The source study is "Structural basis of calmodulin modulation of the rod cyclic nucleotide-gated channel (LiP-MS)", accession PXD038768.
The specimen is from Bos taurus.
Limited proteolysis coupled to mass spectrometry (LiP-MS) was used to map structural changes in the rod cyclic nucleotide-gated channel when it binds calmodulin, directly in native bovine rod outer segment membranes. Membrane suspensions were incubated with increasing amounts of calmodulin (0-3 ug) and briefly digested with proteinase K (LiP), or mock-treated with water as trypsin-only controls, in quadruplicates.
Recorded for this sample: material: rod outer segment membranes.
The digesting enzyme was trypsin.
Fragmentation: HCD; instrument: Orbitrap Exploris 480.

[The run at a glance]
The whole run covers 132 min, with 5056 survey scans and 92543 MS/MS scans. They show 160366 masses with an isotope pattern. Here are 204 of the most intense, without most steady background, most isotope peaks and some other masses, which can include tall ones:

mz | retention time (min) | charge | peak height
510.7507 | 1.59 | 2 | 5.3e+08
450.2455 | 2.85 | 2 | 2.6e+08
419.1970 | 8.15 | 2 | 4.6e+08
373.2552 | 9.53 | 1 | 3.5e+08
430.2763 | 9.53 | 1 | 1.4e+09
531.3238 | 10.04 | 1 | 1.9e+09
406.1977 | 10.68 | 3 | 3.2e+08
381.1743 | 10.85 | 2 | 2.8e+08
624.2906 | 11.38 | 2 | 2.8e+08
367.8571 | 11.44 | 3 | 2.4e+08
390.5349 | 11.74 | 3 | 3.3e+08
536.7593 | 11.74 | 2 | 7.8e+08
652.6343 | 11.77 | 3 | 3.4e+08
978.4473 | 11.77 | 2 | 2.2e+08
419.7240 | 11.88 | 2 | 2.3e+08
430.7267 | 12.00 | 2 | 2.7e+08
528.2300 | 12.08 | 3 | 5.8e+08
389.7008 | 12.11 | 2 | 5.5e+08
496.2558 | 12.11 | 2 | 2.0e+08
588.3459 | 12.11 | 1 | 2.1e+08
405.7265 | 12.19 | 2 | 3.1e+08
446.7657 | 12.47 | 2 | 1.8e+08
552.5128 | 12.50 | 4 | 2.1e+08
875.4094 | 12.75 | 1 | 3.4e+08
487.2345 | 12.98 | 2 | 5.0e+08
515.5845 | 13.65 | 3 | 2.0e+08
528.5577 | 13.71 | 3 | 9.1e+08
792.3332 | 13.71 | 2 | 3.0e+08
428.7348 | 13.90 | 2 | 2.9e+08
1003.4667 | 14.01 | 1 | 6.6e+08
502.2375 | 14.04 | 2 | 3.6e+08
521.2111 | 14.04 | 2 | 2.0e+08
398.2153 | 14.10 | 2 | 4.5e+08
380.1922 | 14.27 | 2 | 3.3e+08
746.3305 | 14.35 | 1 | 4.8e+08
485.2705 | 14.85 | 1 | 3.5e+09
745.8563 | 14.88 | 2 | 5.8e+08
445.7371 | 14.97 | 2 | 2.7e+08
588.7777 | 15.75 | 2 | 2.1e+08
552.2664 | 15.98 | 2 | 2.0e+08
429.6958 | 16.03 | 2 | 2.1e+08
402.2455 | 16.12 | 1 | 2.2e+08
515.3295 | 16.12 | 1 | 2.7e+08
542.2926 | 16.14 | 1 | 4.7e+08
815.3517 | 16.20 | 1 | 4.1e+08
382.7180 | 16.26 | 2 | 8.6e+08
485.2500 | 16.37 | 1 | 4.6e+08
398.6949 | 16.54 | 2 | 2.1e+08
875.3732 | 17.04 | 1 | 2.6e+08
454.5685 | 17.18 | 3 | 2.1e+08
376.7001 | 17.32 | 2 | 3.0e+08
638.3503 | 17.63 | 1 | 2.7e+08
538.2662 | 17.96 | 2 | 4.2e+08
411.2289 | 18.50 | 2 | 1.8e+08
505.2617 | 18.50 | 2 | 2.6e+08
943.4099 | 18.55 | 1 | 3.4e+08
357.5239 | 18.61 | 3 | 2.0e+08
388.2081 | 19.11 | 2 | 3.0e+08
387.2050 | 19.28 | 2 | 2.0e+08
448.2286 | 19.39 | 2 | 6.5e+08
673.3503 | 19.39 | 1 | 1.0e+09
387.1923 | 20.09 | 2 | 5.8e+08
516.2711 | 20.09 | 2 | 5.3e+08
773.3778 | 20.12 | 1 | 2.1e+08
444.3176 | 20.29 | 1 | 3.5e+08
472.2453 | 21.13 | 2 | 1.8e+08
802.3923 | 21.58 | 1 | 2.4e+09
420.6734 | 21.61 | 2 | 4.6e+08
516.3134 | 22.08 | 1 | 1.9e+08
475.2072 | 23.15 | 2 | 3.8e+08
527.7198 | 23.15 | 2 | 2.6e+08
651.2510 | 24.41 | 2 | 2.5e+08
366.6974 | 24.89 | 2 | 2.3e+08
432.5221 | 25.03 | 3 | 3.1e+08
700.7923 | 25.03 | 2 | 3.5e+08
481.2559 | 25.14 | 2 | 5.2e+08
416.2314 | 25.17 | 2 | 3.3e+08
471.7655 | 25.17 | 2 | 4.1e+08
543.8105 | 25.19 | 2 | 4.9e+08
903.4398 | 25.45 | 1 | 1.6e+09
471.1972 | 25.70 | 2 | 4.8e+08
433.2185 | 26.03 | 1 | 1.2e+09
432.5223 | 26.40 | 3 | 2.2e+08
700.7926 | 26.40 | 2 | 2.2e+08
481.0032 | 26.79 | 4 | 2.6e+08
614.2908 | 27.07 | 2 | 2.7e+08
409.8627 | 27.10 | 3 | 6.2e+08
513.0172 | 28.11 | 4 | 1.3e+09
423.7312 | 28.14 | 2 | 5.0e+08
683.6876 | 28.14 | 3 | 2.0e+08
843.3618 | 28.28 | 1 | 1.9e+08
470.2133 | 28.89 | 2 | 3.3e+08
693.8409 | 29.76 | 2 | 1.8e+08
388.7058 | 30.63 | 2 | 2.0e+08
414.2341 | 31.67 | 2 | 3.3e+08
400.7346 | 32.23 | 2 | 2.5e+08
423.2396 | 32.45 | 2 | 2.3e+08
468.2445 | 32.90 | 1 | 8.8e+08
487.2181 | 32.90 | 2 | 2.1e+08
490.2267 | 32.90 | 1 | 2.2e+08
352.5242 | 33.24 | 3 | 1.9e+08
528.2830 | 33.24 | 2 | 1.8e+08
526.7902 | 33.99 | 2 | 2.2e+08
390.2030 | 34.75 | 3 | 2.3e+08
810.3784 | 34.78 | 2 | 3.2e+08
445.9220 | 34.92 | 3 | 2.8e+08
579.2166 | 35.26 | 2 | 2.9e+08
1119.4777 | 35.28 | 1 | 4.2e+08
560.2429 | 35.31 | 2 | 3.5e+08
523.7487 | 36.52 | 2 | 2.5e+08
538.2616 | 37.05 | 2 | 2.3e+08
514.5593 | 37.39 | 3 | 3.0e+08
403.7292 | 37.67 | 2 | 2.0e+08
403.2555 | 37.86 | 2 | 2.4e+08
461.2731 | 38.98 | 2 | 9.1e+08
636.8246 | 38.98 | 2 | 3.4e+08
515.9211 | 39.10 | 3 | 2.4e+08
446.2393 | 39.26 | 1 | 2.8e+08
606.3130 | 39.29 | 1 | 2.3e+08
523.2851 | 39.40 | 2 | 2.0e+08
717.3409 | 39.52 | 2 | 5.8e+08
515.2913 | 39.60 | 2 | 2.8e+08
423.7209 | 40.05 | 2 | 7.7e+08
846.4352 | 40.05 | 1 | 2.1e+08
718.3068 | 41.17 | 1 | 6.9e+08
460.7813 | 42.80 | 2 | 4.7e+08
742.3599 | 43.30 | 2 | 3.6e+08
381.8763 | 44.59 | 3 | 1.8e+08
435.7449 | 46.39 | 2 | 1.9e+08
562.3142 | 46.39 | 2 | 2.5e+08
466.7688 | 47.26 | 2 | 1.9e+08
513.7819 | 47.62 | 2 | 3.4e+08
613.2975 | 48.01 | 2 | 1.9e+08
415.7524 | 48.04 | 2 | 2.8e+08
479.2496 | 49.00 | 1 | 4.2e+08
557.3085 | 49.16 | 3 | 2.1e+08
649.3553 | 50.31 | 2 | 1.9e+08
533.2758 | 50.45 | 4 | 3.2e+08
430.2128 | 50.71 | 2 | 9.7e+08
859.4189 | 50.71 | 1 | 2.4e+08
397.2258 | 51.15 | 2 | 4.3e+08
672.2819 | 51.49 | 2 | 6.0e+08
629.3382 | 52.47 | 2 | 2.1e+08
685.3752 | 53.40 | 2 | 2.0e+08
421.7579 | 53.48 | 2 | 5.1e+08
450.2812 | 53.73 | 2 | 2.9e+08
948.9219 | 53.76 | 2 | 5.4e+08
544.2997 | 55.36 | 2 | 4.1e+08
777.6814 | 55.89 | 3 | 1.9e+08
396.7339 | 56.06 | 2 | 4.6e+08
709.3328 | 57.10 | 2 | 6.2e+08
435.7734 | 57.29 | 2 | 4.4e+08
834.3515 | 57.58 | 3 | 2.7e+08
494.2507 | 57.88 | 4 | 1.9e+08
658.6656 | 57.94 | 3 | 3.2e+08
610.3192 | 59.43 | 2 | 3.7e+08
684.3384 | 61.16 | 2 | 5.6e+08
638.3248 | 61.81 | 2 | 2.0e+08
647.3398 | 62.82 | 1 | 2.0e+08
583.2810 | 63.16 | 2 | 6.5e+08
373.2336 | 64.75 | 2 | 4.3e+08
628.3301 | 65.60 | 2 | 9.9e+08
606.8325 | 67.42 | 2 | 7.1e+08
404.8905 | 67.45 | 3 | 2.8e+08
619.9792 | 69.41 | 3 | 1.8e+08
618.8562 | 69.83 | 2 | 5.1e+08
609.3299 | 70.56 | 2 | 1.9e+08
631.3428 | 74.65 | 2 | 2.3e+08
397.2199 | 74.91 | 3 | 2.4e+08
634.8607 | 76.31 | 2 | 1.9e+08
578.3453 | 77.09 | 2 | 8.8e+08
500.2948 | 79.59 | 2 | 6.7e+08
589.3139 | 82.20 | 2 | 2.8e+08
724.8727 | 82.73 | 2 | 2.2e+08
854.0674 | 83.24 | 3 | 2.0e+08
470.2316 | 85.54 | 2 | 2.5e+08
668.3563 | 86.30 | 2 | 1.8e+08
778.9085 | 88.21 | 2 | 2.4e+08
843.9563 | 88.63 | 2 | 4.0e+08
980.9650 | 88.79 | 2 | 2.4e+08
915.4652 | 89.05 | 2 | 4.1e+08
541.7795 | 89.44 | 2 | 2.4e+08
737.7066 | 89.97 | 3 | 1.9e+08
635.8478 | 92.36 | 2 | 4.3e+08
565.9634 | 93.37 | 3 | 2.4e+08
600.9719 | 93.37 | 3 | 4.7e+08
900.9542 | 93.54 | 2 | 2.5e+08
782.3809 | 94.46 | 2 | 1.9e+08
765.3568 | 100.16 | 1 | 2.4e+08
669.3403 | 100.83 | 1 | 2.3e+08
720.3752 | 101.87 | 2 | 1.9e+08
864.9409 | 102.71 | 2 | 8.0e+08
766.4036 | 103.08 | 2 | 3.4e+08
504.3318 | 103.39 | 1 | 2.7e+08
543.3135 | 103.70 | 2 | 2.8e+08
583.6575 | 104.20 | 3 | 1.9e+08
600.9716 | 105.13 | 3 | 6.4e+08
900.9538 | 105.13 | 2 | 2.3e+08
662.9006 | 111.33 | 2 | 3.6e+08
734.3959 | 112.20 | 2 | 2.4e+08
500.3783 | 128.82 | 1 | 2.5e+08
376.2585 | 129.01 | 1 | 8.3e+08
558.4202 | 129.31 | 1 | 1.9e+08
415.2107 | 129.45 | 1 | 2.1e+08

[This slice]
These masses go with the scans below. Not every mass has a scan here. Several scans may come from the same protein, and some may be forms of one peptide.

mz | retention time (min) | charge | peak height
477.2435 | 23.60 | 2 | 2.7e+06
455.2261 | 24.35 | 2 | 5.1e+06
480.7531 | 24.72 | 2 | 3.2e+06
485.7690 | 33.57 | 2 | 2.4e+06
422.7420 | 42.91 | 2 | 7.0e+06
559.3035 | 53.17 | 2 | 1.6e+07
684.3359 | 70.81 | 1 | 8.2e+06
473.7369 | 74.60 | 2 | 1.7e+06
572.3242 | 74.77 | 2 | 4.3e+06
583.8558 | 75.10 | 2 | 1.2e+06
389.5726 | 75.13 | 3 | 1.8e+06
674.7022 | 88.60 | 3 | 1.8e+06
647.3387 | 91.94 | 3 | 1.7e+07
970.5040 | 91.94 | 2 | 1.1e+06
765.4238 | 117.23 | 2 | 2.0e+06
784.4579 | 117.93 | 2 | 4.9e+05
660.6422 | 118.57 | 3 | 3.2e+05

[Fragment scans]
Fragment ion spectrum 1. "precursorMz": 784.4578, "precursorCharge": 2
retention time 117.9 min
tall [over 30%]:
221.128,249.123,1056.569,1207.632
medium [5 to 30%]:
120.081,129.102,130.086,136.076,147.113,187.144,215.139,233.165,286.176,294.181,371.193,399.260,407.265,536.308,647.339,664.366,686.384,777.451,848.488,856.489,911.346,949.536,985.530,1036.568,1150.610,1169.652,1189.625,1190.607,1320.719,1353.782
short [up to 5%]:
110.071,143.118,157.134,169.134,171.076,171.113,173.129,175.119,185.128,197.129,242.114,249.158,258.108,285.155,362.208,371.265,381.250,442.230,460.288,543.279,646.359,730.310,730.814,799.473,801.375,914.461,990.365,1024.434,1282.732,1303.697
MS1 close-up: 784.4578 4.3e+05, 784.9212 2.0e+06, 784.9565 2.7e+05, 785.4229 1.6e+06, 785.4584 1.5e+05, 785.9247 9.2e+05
Peak annotations: 1056.57 y10, 286.18 b3, 1169.65 y11, 686.38 y6, 856.49 y8, 215.14 b2, 985.53 y9, 187.14 a2, 399.26 b4, 371.19 int. IAEG, 1353.78 y13, 1282.73 y12, 371.27 a4, 175.12 y1, 258.11 int. AEG, 197.13 b2-H2O, 799.47 y7, 381.25 b4-H2O, 460.29 y4
Putative IDs:
- TIAIIAEGIPEALTR (prob. 99%)
From: ATP-citrate synthase (ACLY, Q32PF2)

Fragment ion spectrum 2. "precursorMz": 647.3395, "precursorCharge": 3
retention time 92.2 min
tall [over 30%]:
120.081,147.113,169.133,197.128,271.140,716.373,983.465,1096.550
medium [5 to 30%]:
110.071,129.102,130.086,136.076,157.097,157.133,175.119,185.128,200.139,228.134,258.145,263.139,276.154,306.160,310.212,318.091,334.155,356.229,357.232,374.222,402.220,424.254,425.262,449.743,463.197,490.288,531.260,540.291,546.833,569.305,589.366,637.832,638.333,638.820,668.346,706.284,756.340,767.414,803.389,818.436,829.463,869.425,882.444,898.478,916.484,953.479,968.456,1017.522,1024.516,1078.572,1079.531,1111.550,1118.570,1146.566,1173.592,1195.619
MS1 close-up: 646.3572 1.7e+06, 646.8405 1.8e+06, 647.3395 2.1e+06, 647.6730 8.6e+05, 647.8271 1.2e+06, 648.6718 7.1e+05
Peak annotations: 120.08 immonium F, 716.37 b6, 668.35 y5, 882.44 y7, 569.31 b5, 175.12 y1, 953.48 y8, 1173.59 b11, 916.48 b8, 829.46 b7, 767.41 y6, 110.07 immonium H, 1111.55 y10, 425.26 y3, 898.48 b8-H2O, 449.74 b8-H2O 2+, 1024.52 y9, 276.15 b5-H2O 2+, 540.29 y4
Putative IDs:
- [+42.0106]-SSRPVFLSAADVQDHLR (prob. 99%)
From: Ketimine reductase mu-crystallin (CRYM, Q2KHX6)

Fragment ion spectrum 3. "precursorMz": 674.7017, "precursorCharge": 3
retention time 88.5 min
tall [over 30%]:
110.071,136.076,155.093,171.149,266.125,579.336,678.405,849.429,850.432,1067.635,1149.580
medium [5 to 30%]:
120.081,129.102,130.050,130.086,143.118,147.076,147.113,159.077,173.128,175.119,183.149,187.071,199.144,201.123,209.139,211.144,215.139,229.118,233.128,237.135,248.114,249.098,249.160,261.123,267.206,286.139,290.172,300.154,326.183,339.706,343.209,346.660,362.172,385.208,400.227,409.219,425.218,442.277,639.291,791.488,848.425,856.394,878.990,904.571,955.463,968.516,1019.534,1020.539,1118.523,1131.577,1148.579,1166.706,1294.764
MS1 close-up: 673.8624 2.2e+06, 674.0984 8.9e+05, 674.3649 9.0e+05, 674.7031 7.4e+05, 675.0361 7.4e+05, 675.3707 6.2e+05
Peak annotations: 110.07 immonium H, 136.08 immonium Y, 266.13 b2, 678.41 y6, 579.34 y5, 1067.64 y9, 343.21 y3, 791.49 y7, 249.10 b2-NH3, 904.57 y8, 442.28 y4, 175.12 y1, 1166.71 y10, 856.39 b7, 955.46 b8, 1118.52 b9, 233.13 int. PY-CO, 261.12 int. PY, 878.99 y15 2+, 237.14 int. VH, 1294.76 y11, 339.71 y6 2+, 290.17 y5 2+, 362.17 int. PYT, 209.14 int. VH-CO, 326.18 y3-NH3, 248.11 b2-H2O
Putative IDs:
- HQPYTTQVYLIVHVPAR (prob. 99%)
From: IgLON family member 5 (IGLON5, F1MN28)

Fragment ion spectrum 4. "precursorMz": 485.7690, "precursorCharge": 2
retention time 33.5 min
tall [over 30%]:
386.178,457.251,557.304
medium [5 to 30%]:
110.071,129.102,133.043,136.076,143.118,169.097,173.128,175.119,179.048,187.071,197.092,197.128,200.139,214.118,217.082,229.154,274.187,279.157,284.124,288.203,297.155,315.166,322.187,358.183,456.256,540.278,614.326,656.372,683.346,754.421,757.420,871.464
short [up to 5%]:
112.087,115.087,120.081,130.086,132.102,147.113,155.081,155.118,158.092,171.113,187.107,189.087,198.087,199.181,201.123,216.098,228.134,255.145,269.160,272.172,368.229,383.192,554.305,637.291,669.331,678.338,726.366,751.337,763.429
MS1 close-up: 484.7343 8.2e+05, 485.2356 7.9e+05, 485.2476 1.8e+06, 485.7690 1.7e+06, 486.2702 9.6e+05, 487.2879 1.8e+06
Peak annotations: 557.30 y5, 297.16 b3-H2O, 214.12 b2, 175.12 y1, 757.42 y7, 315.17 b3, 274.19 y2, 656.37 y6, 871.46 y8, 540.28 y5-NH3, 197.09 b2-NH3, 279.16 y5 2+, 284.12 int. PGE, 112.09 immonium R-NH3, 383.19 int. VPGE, 158.09 y1-NH3
Putative IDs:
- VNTVPGEVR (prob. 99%)
From: Ketimine reductase mu-crystallin (CRYM, Q2KHX6)

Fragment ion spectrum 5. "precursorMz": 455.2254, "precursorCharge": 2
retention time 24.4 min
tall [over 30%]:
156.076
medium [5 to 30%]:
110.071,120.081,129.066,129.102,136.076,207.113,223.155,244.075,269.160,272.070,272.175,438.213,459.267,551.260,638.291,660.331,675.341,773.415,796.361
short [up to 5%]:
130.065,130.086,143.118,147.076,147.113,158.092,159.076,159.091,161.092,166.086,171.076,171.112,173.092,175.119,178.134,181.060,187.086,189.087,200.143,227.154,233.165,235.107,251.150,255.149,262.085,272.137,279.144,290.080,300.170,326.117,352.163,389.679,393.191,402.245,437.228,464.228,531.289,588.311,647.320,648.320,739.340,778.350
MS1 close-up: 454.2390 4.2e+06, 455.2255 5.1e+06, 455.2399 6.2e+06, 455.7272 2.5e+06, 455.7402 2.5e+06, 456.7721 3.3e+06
Peak annotations: 796.36 y8, 551.26 y5, 638.29 y6, 389.68 y8-H2O 2+, 175.12 y1, 739.34 y7, 171.11 b2, 778.35 y8-H2O, 143.12 a2, 464.23 y4, 158.09 y1-NH3, 393.19 y3
Putative IDs:
- LGTSSASMR (prob. 90%)
From: IgLON family member 5 (IGLON5, F1MN28)

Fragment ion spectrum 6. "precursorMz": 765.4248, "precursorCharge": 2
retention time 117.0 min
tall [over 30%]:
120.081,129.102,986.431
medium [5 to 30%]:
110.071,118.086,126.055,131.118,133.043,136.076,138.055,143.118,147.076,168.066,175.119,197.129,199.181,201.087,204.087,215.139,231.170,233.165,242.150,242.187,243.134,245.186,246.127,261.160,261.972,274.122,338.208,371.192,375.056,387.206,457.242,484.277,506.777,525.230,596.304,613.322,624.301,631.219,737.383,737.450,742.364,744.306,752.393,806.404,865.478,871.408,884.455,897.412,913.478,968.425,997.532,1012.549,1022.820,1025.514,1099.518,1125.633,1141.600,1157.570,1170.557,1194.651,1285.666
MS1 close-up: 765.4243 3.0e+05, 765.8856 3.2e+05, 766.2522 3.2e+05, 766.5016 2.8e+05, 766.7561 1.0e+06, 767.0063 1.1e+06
Peak annotations: 120.08 immonium F, 133.04 immonium C(cam), 1012.55 b9, 913.48 b8, 233.17 a2, 624.30 int. PPNSEV, 1125.63 b10, 245.19 y2, 1141.60 y10, 1285.67 b11, 525.23 int. PPNSE, 457.24 b8 2+, 506.78 b9 2+, 261.16 b2, 387.21 y3-H2O
Putative IDs:
- FLKPPNSEVLC[+57.0215]IL (prob. 99%)
From: Ketimine reductase mu-crystallin (CRYM, Q2KHX6)

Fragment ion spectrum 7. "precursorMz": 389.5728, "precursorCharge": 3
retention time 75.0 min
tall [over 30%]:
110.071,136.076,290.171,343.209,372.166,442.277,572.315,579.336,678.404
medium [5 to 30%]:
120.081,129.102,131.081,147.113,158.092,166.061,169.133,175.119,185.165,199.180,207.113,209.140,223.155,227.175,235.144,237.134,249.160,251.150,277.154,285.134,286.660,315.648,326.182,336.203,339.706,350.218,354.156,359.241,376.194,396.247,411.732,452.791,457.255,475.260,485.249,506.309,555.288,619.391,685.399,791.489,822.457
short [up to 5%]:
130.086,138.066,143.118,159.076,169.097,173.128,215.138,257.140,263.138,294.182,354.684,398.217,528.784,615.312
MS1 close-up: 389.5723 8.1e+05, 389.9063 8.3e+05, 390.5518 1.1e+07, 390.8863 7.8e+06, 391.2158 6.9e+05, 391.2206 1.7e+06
Compared with scan 3, the neutral mass is about 855.39 Da lighter. The peaks in common include that scan's y1, y3, y4, y5, y5 2+, y6, y6 2+ and y7. Moved by the same mass: scan 3's b9 to 263.14 (b2 here).
Peak annotations: 136.08 immonium Y, 110.07 immonium H, 579.34 y5, 343.21 y3, 678.40 y6, 290.17 y5 2+, 442.28 y4, 235.14 a2, 249.16 int. YL-CO, 175.12 y1, 277.15 int. YL, 237.13 int. VH, 199.18 int. LI-CO, 791.49 y7, 339.71 y6 2+, 227.18 int. LI, 209.14 int. VH-CO, 326.18 y3-NH3, 350.22 int. IVH, 336.20 int. VHV, 452.79 y8 2+, 396.25 y7 2+, 158.09 y1-NH3, 263.14 b2, 169.10 int. PA
Putative IDs:
- VYLIVHVPAR (prob. 99%)
From: IgLON family member 5 (IGLON5, F1MN28)

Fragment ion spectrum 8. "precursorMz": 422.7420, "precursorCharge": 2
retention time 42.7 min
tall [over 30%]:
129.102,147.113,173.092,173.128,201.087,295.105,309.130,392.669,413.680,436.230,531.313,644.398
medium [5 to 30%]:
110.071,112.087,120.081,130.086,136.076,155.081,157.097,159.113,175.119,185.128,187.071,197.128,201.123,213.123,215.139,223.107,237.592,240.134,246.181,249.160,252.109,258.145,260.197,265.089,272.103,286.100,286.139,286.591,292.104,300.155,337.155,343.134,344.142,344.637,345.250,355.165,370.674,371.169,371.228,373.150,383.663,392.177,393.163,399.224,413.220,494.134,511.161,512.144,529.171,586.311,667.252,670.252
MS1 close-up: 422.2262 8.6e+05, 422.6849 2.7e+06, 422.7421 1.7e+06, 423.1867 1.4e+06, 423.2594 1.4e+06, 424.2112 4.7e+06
Peak annotations: 129.10 y1-H2O, 173.09 a2, 147.11 y1, 644.40 y6, 201.09 b2, 531.31 y5, 246.18 y2, 130.09 y1-NH3, 300.16 int. ELG, 286.14 int. GEV, 399.22 int. LGEV, 345.25 y3
Putative IDs:
- AELGEVVK (prob. 99%)
From: Ketimine reductase mu-crystallin (CRYM, Q2KHX6)

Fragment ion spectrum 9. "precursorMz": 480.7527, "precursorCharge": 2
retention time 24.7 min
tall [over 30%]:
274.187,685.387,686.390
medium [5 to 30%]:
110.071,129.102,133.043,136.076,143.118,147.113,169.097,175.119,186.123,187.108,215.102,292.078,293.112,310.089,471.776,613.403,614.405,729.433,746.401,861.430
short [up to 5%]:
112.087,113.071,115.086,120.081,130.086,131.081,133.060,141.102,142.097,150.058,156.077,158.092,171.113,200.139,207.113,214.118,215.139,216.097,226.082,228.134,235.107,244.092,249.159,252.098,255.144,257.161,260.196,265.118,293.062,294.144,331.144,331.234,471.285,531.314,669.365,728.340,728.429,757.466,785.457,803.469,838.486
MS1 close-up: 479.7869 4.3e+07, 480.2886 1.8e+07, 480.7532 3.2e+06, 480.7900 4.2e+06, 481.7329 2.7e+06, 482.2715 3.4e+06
Peak annotations: 129.10 y1-H2O, 861.43 y8, 746.40 y7, 147.11 y1, 187.11 a2, 215.10 b2, 130.09 y1-NH3, 260.20 y2, 531.31 y5, 331.23 y3
Putative IDs:
- VDSQEAALK (prob. 90%)
From: Ketimine reductase mu-crystallin (CRYM, Q2KHX6)

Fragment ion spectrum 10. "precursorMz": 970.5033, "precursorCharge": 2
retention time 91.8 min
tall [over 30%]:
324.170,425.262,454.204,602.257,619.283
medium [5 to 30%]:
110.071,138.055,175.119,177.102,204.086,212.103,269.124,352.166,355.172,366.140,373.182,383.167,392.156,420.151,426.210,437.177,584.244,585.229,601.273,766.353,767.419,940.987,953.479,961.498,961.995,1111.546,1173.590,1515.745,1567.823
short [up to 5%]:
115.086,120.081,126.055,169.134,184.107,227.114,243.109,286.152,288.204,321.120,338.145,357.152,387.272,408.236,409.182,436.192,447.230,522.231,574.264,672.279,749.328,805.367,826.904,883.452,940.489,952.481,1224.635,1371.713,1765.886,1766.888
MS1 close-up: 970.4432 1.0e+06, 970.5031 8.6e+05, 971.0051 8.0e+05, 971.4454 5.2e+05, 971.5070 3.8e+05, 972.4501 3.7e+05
Same neutral mass as scan 2, at another charge and at about the same time. Recurring here: scan 2's b11, y1, y3, y6, y8 and y10.
Peak annotations: 425.26 y3, 962.00 prec-NH3 2+, 1515.75 b14, 1173.59 b11, 767.42 y6, 961.50 prec-H2O 2+, 175.12 y1, 373.18 b3, 1567.82 y14, 110.07 immonium H, 953.48 y8, 355.17 b3-H2O, 1111.55 y10, 120.08 immonium F, 826.90 b15 2+, 1371.71 y12, 1224.64 y11, 883.45 b16 2+, 1766.89 b16 iso1, 408.24 y3-NH3, 288.20 y2, 1765.89 b16
Putative IDs:
- [+42.0106]-SSRPVFLSAADVQDHLR (prob. 98%)
From: Ketimine reductase mu-crystallin (CRYM, Q2KHX6)

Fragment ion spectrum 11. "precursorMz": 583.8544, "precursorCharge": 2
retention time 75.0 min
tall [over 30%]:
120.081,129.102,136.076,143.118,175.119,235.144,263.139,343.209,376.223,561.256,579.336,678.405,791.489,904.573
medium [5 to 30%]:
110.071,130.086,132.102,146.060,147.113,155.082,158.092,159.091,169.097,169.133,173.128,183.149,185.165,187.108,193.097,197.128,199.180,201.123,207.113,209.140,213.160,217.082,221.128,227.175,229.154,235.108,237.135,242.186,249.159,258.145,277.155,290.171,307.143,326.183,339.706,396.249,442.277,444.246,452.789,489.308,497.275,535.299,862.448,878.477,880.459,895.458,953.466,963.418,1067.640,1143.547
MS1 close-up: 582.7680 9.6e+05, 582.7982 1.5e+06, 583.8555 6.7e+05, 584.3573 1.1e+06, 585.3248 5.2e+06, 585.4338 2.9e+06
The same neutral mass as scan 7, at another charge and at about the same time. Recurring here: scan 7's y4, y5, y5 2+, y6, y6 2+, y7, y7 2+ and y8 2+.
Peak annotations: 263.14 b2, 678.41 y6, 579.34 y5, 136.08 immonium Y, 791.49 y7, 235.14 a2, 904.57 y8, 175.12 y1, 376.22 b3, 343.21 y3, 442.28 y4, 290.17 y5 2+, 110.07 immonium H, 227.18 int. LI, 199.18 int. LI-CO, 452.79 y8 2+, 185.17 int. IV-CO, 237.14 int. VH, 277.16 int. YL, 339.71 y6 2+, 249.16 int. YL-CO, 396.25 y7 2+, 326.18 y3-NH3, 197.13 int. VP, 169.10 int. PA, 169.13 int. VP-CO, 158.09 y1-NH3, 209.14 int. VH-CO, 489.31 b4, 213.16 int. IV, 1067.64 y9
Putative IDs:
- VYLIVHVPAR (prob. 99%)
From: IgLON family member 5 (IGLON5, F1MN28)

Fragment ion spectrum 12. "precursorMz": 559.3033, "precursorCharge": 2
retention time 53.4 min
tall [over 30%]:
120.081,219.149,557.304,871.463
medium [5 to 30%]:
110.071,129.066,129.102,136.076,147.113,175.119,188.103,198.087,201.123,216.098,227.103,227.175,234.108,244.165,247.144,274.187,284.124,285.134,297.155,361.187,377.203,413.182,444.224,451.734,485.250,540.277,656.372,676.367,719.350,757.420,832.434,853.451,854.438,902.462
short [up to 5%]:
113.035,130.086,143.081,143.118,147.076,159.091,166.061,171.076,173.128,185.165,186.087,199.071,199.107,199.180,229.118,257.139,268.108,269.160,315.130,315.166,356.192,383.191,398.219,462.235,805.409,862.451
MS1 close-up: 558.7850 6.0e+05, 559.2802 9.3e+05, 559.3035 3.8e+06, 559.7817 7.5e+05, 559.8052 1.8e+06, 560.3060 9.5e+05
Relative to scan 4, this peptide measures about 147.07 Da heavier. Shared peaks include scan 4's y1, y2, y5, y6, y7 and y8. Shifted by that mass: that scan's b2 to 361.19 (b3 here), b3 to 462.24 (b4 here).
Peak annotations: 557.30 y5, 120.08 immonium F, 871.46 y8, 219.15 a2, 247.14 b2, 757.42 y7, 656.37 y6, 274.19 y2, 216.10 int. NT, 175.12 y1, 444.22 b4-H2O, 540.28 y5-NH3, 198.09 int. NT-H2O, 297.16 int. VNT-H2O, 854.44 y8-NH3, 201.12 int. TV, 284.12 int. PGE, 361.19 b3, 188.10 int. NT-CO, 853.45 y8-H2O, 315.17 int. VNT, 462.24 b4, 173.13 int. TV-CO, 229.12 int. EV, 383.19 int. VPGE
Putative IDs:
- FVNTVPGEVR (prob. 99%)
From: Ketimine reductase mu-crystallin (CRYM, Q2KHX6)

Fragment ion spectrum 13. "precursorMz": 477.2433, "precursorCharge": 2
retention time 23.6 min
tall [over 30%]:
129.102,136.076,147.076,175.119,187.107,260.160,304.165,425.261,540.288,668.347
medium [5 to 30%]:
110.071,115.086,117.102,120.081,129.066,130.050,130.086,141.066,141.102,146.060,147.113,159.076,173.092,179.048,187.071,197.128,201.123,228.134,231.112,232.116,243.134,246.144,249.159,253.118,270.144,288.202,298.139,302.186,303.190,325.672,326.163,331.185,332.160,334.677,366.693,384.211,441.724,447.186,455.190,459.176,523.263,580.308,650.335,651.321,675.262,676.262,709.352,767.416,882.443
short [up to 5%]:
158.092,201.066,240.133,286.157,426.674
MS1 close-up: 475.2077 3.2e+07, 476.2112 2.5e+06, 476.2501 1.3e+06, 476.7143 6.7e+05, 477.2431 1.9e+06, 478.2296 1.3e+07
Compared with scan 10, the neutral mass is about 986.52 Da lighter. The peaks in common include that scan's y1, y2, y3 and y6. Shifted by that mass: scan 10's b11 to 187.07 (b2 here).
Peak annotations: 668.35 y5, 425.26 y3, 540.29 y4, 175.12 y1, 767.42 y6, 110.07 immonium H, 651.32 y5-NH3, 187.07 b2, 326.16 y5-NH3 2+, 384.21 y6 2+, 159.08 a2, 288.20 y2, 325.67 y5-H2O 2+, 441.72 y7 2+, 882.44 y7, 650.34 y5-H2O, 334.68 y5 2+, 523.26 y4-NH3, 158.09 y1-NH3
Putative IDs:
- ADVQDHLR (prob. 99%)
From: Ketimine reductase mu-crystallin (CRYM, Q2KHX6)

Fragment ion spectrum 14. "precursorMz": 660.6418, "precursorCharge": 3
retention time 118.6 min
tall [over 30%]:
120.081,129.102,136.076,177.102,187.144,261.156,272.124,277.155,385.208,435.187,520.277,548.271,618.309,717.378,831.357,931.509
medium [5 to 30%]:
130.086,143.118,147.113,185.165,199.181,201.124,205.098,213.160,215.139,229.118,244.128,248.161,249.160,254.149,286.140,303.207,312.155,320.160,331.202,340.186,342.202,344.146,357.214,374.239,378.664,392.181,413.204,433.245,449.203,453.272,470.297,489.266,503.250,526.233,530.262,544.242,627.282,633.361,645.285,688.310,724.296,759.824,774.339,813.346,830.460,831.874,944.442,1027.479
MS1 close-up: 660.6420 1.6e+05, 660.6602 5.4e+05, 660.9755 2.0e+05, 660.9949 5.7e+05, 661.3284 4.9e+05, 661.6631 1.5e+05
Peak annotations: 435.19 y8-NH3 2+, 136.08 immonium Y, 177.10 a2, 120.08 immonium F, 129.10 y1-H2O, 147.11 y1, 331.20 y3-H2O, 831.87 y16 2+, 130.09 y1-NH3, 205.10 b2, 688.31 y13 2+, 248.16 y2
Putative IDs:
- GFLGVMPAYSAAEDALTTK plus a calcium ion in place of two protons (+37.947 Da), site not determined (prob. 35%)
From: Ketimine reductase mu-crystallin (CRYM, Q2KHX6), if the peptide is right

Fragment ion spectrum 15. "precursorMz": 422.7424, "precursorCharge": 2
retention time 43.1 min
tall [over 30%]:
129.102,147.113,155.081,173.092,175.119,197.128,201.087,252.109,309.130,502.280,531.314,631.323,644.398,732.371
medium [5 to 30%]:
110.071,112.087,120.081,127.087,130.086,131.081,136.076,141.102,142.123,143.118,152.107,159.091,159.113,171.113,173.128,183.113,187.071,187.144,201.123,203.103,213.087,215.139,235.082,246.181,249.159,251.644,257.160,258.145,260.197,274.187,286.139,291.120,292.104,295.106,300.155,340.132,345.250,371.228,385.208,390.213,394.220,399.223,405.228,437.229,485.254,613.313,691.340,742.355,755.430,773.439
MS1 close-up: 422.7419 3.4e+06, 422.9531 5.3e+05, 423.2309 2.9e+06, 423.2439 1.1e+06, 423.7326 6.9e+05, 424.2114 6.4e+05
Same precursor as scan 8 and at about the same time. Shared peaks include scan 8's b2, y1, y2, y3, y5 and y6.
Peak annotations: 173.09 a2, 644.40 y6, 201.09 b2, 531.31 y5, 129.10 y1-H2O, 147.11 y1, 246.18 y2, 286.14 int. GEV, 300.16 int. ELG, 399.22 int. LGEV, 130.09 y1-NH3, 345.25 y3, 773.44 y7, 385.21 int. GEVV, 755.43 y7-H2O
Putative IDs:
- AELGEVVK (prob. 99%)
From: Ketimine reductase mu-crystallin (CRYM, Q2KHX6)

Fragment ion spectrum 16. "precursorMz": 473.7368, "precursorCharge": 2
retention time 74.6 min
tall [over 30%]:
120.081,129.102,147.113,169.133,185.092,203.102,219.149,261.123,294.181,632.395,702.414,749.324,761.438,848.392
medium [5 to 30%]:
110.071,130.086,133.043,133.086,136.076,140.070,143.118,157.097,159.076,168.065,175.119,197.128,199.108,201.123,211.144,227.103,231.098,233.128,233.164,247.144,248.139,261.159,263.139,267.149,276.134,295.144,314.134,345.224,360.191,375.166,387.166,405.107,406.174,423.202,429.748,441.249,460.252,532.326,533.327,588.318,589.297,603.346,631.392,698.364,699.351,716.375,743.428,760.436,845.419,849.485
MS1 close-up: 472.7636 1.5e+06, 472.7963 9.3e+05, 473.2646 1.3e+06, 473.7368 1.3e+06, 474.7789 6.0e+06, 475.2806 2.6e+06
Peak annotations: 120.08 immonium F, 203.10 a2, 294.18 y2, 147.11 y1, 129.10 y1-H2O, 441.25 y3, 699.35 y5-NH3, 231.10 b2, 588.32 y4, 716.38 y5, 130.09 y1-NH3, 423.20 int. QFF, 845.42 y6
Putative IDs:
- TEQFFFK (prob. 99%)
From: Ketimine reductase mu-crystallin (CRYM, Q2KHX6)

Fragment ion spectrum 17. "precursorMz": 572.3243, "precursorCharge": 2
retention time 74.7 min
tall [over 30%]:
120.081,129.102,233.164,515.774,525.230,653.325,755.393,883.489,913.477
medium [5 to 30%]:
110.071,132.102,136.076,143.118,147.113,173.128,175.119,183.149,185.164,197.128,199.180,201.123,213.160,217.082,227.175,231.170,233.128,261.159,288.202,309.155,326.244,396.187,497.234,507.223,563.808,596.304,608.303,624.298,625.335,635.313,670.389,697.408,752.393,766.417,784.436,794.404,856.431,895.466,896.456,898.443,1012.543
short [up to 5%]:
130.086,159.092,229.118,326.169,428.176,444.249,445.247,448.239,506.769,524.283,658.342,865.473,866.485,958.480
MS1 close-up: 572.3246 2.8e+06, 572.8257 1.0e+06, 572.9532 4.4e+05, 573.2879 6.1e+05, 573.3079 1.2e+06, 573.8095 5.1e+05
Compared with scan 6, this peptide measures about 386.20 Da lighter. The peaks in common include scan 6's b2, b8 and b9. Shifted by that mass: that scan's y10 to 755.39 (y7 here).
Peak annotations: 120.08 immonium F, 233.16 a2, 913.48 b8, 525.23 int. PPNSE, 755.39 y7, 883.49 y8, 132.10 y1, 231.17 y2, 261.16 b2, 624.30 int. PPNSEV, 309.16 int. PPN, 201.12 int. EV-CO, 784.44 b7, 766.42 b7-H2O, 217.08 int. SE, 396.19 int. PPNS, 895.47 b8-H2O, 213.16 y2-H2O, 896.46 b8-NH3, 563.81 prec-NH3 2+, 697.41 b6, 1012.54 b9, 428.18 int. PNSE, 658.34 y6, 865.47 y8-H2O, 229.12 int. EV, 448.24 b8-H2O 2+
Putative IDs:
- FLKPPNSEVL (prob. 99%)
From: Ketimine reductase mu-crystallin (CRYM, Q2KHX6)

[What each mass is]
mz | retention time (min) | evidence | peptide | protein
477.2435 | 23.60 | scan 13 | ADVQDHLR | CRYM
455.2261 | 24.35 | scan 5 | LGTSSASMR | IGLON5
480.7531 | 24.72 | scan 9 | VDSQEAALK | CRYM
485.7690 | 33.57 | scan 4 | VNTVPGEVR | CRYM
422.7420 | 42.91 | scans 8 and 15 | AELGEVVK | CRYM
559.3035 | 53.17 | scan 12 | FVNTVPGEVR | CRYM
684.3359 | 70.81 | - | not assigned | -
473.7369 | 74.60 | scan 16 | TEQFFFK | CRYM
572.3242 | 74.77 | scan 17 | FLKPPNSEVL | CRYM
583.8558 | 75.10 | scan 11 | VYLIVHVPAR | IGLON5
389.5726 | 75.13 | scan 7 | VYLIVHVPAR | IGLON5
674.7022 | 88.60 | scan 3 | HQPYTTQVYLIVHVPAR | IGLON5
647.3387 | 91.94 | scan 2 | [+42.0106]-SSRPVFLSAADVQDHLR | CRYM
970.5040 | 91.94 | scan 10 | [+42.0106]-SSRPVFLSAADVQDHLR | CRYM
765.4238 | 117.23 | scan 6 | FLKPPNSEVLC[+57.0215]IL | CRYM
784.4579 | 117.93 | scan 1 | TIAIIAEGIPEALTR | ACLY
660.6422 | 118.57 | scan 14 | GFLGVMPAYSAAEDALTTK with a calcium ion in place of two protons (+37.947 Da) (unlocalised) (only a guess) | CRYM, if the peptide is right

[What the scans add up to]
- Scans 2, 4, 6, 8, 9, 10, 12, 13, 15, 16 and 17: 9 peptides of Ketimine reductase mu-crystallin (CRYM, Q2KHX6). These scans cover residues 2-18, 130-142, 156-162, 177-186, 248-256 and 270-277 of its 314 residues. Scan 14 may belong here too.
- Scans 3, 5, 7 and 11: 3 peptides of IgLON family member 5 (IGLON5, F1MN28). These scans cover residues 145-161 and 324-332 of its 363 residues.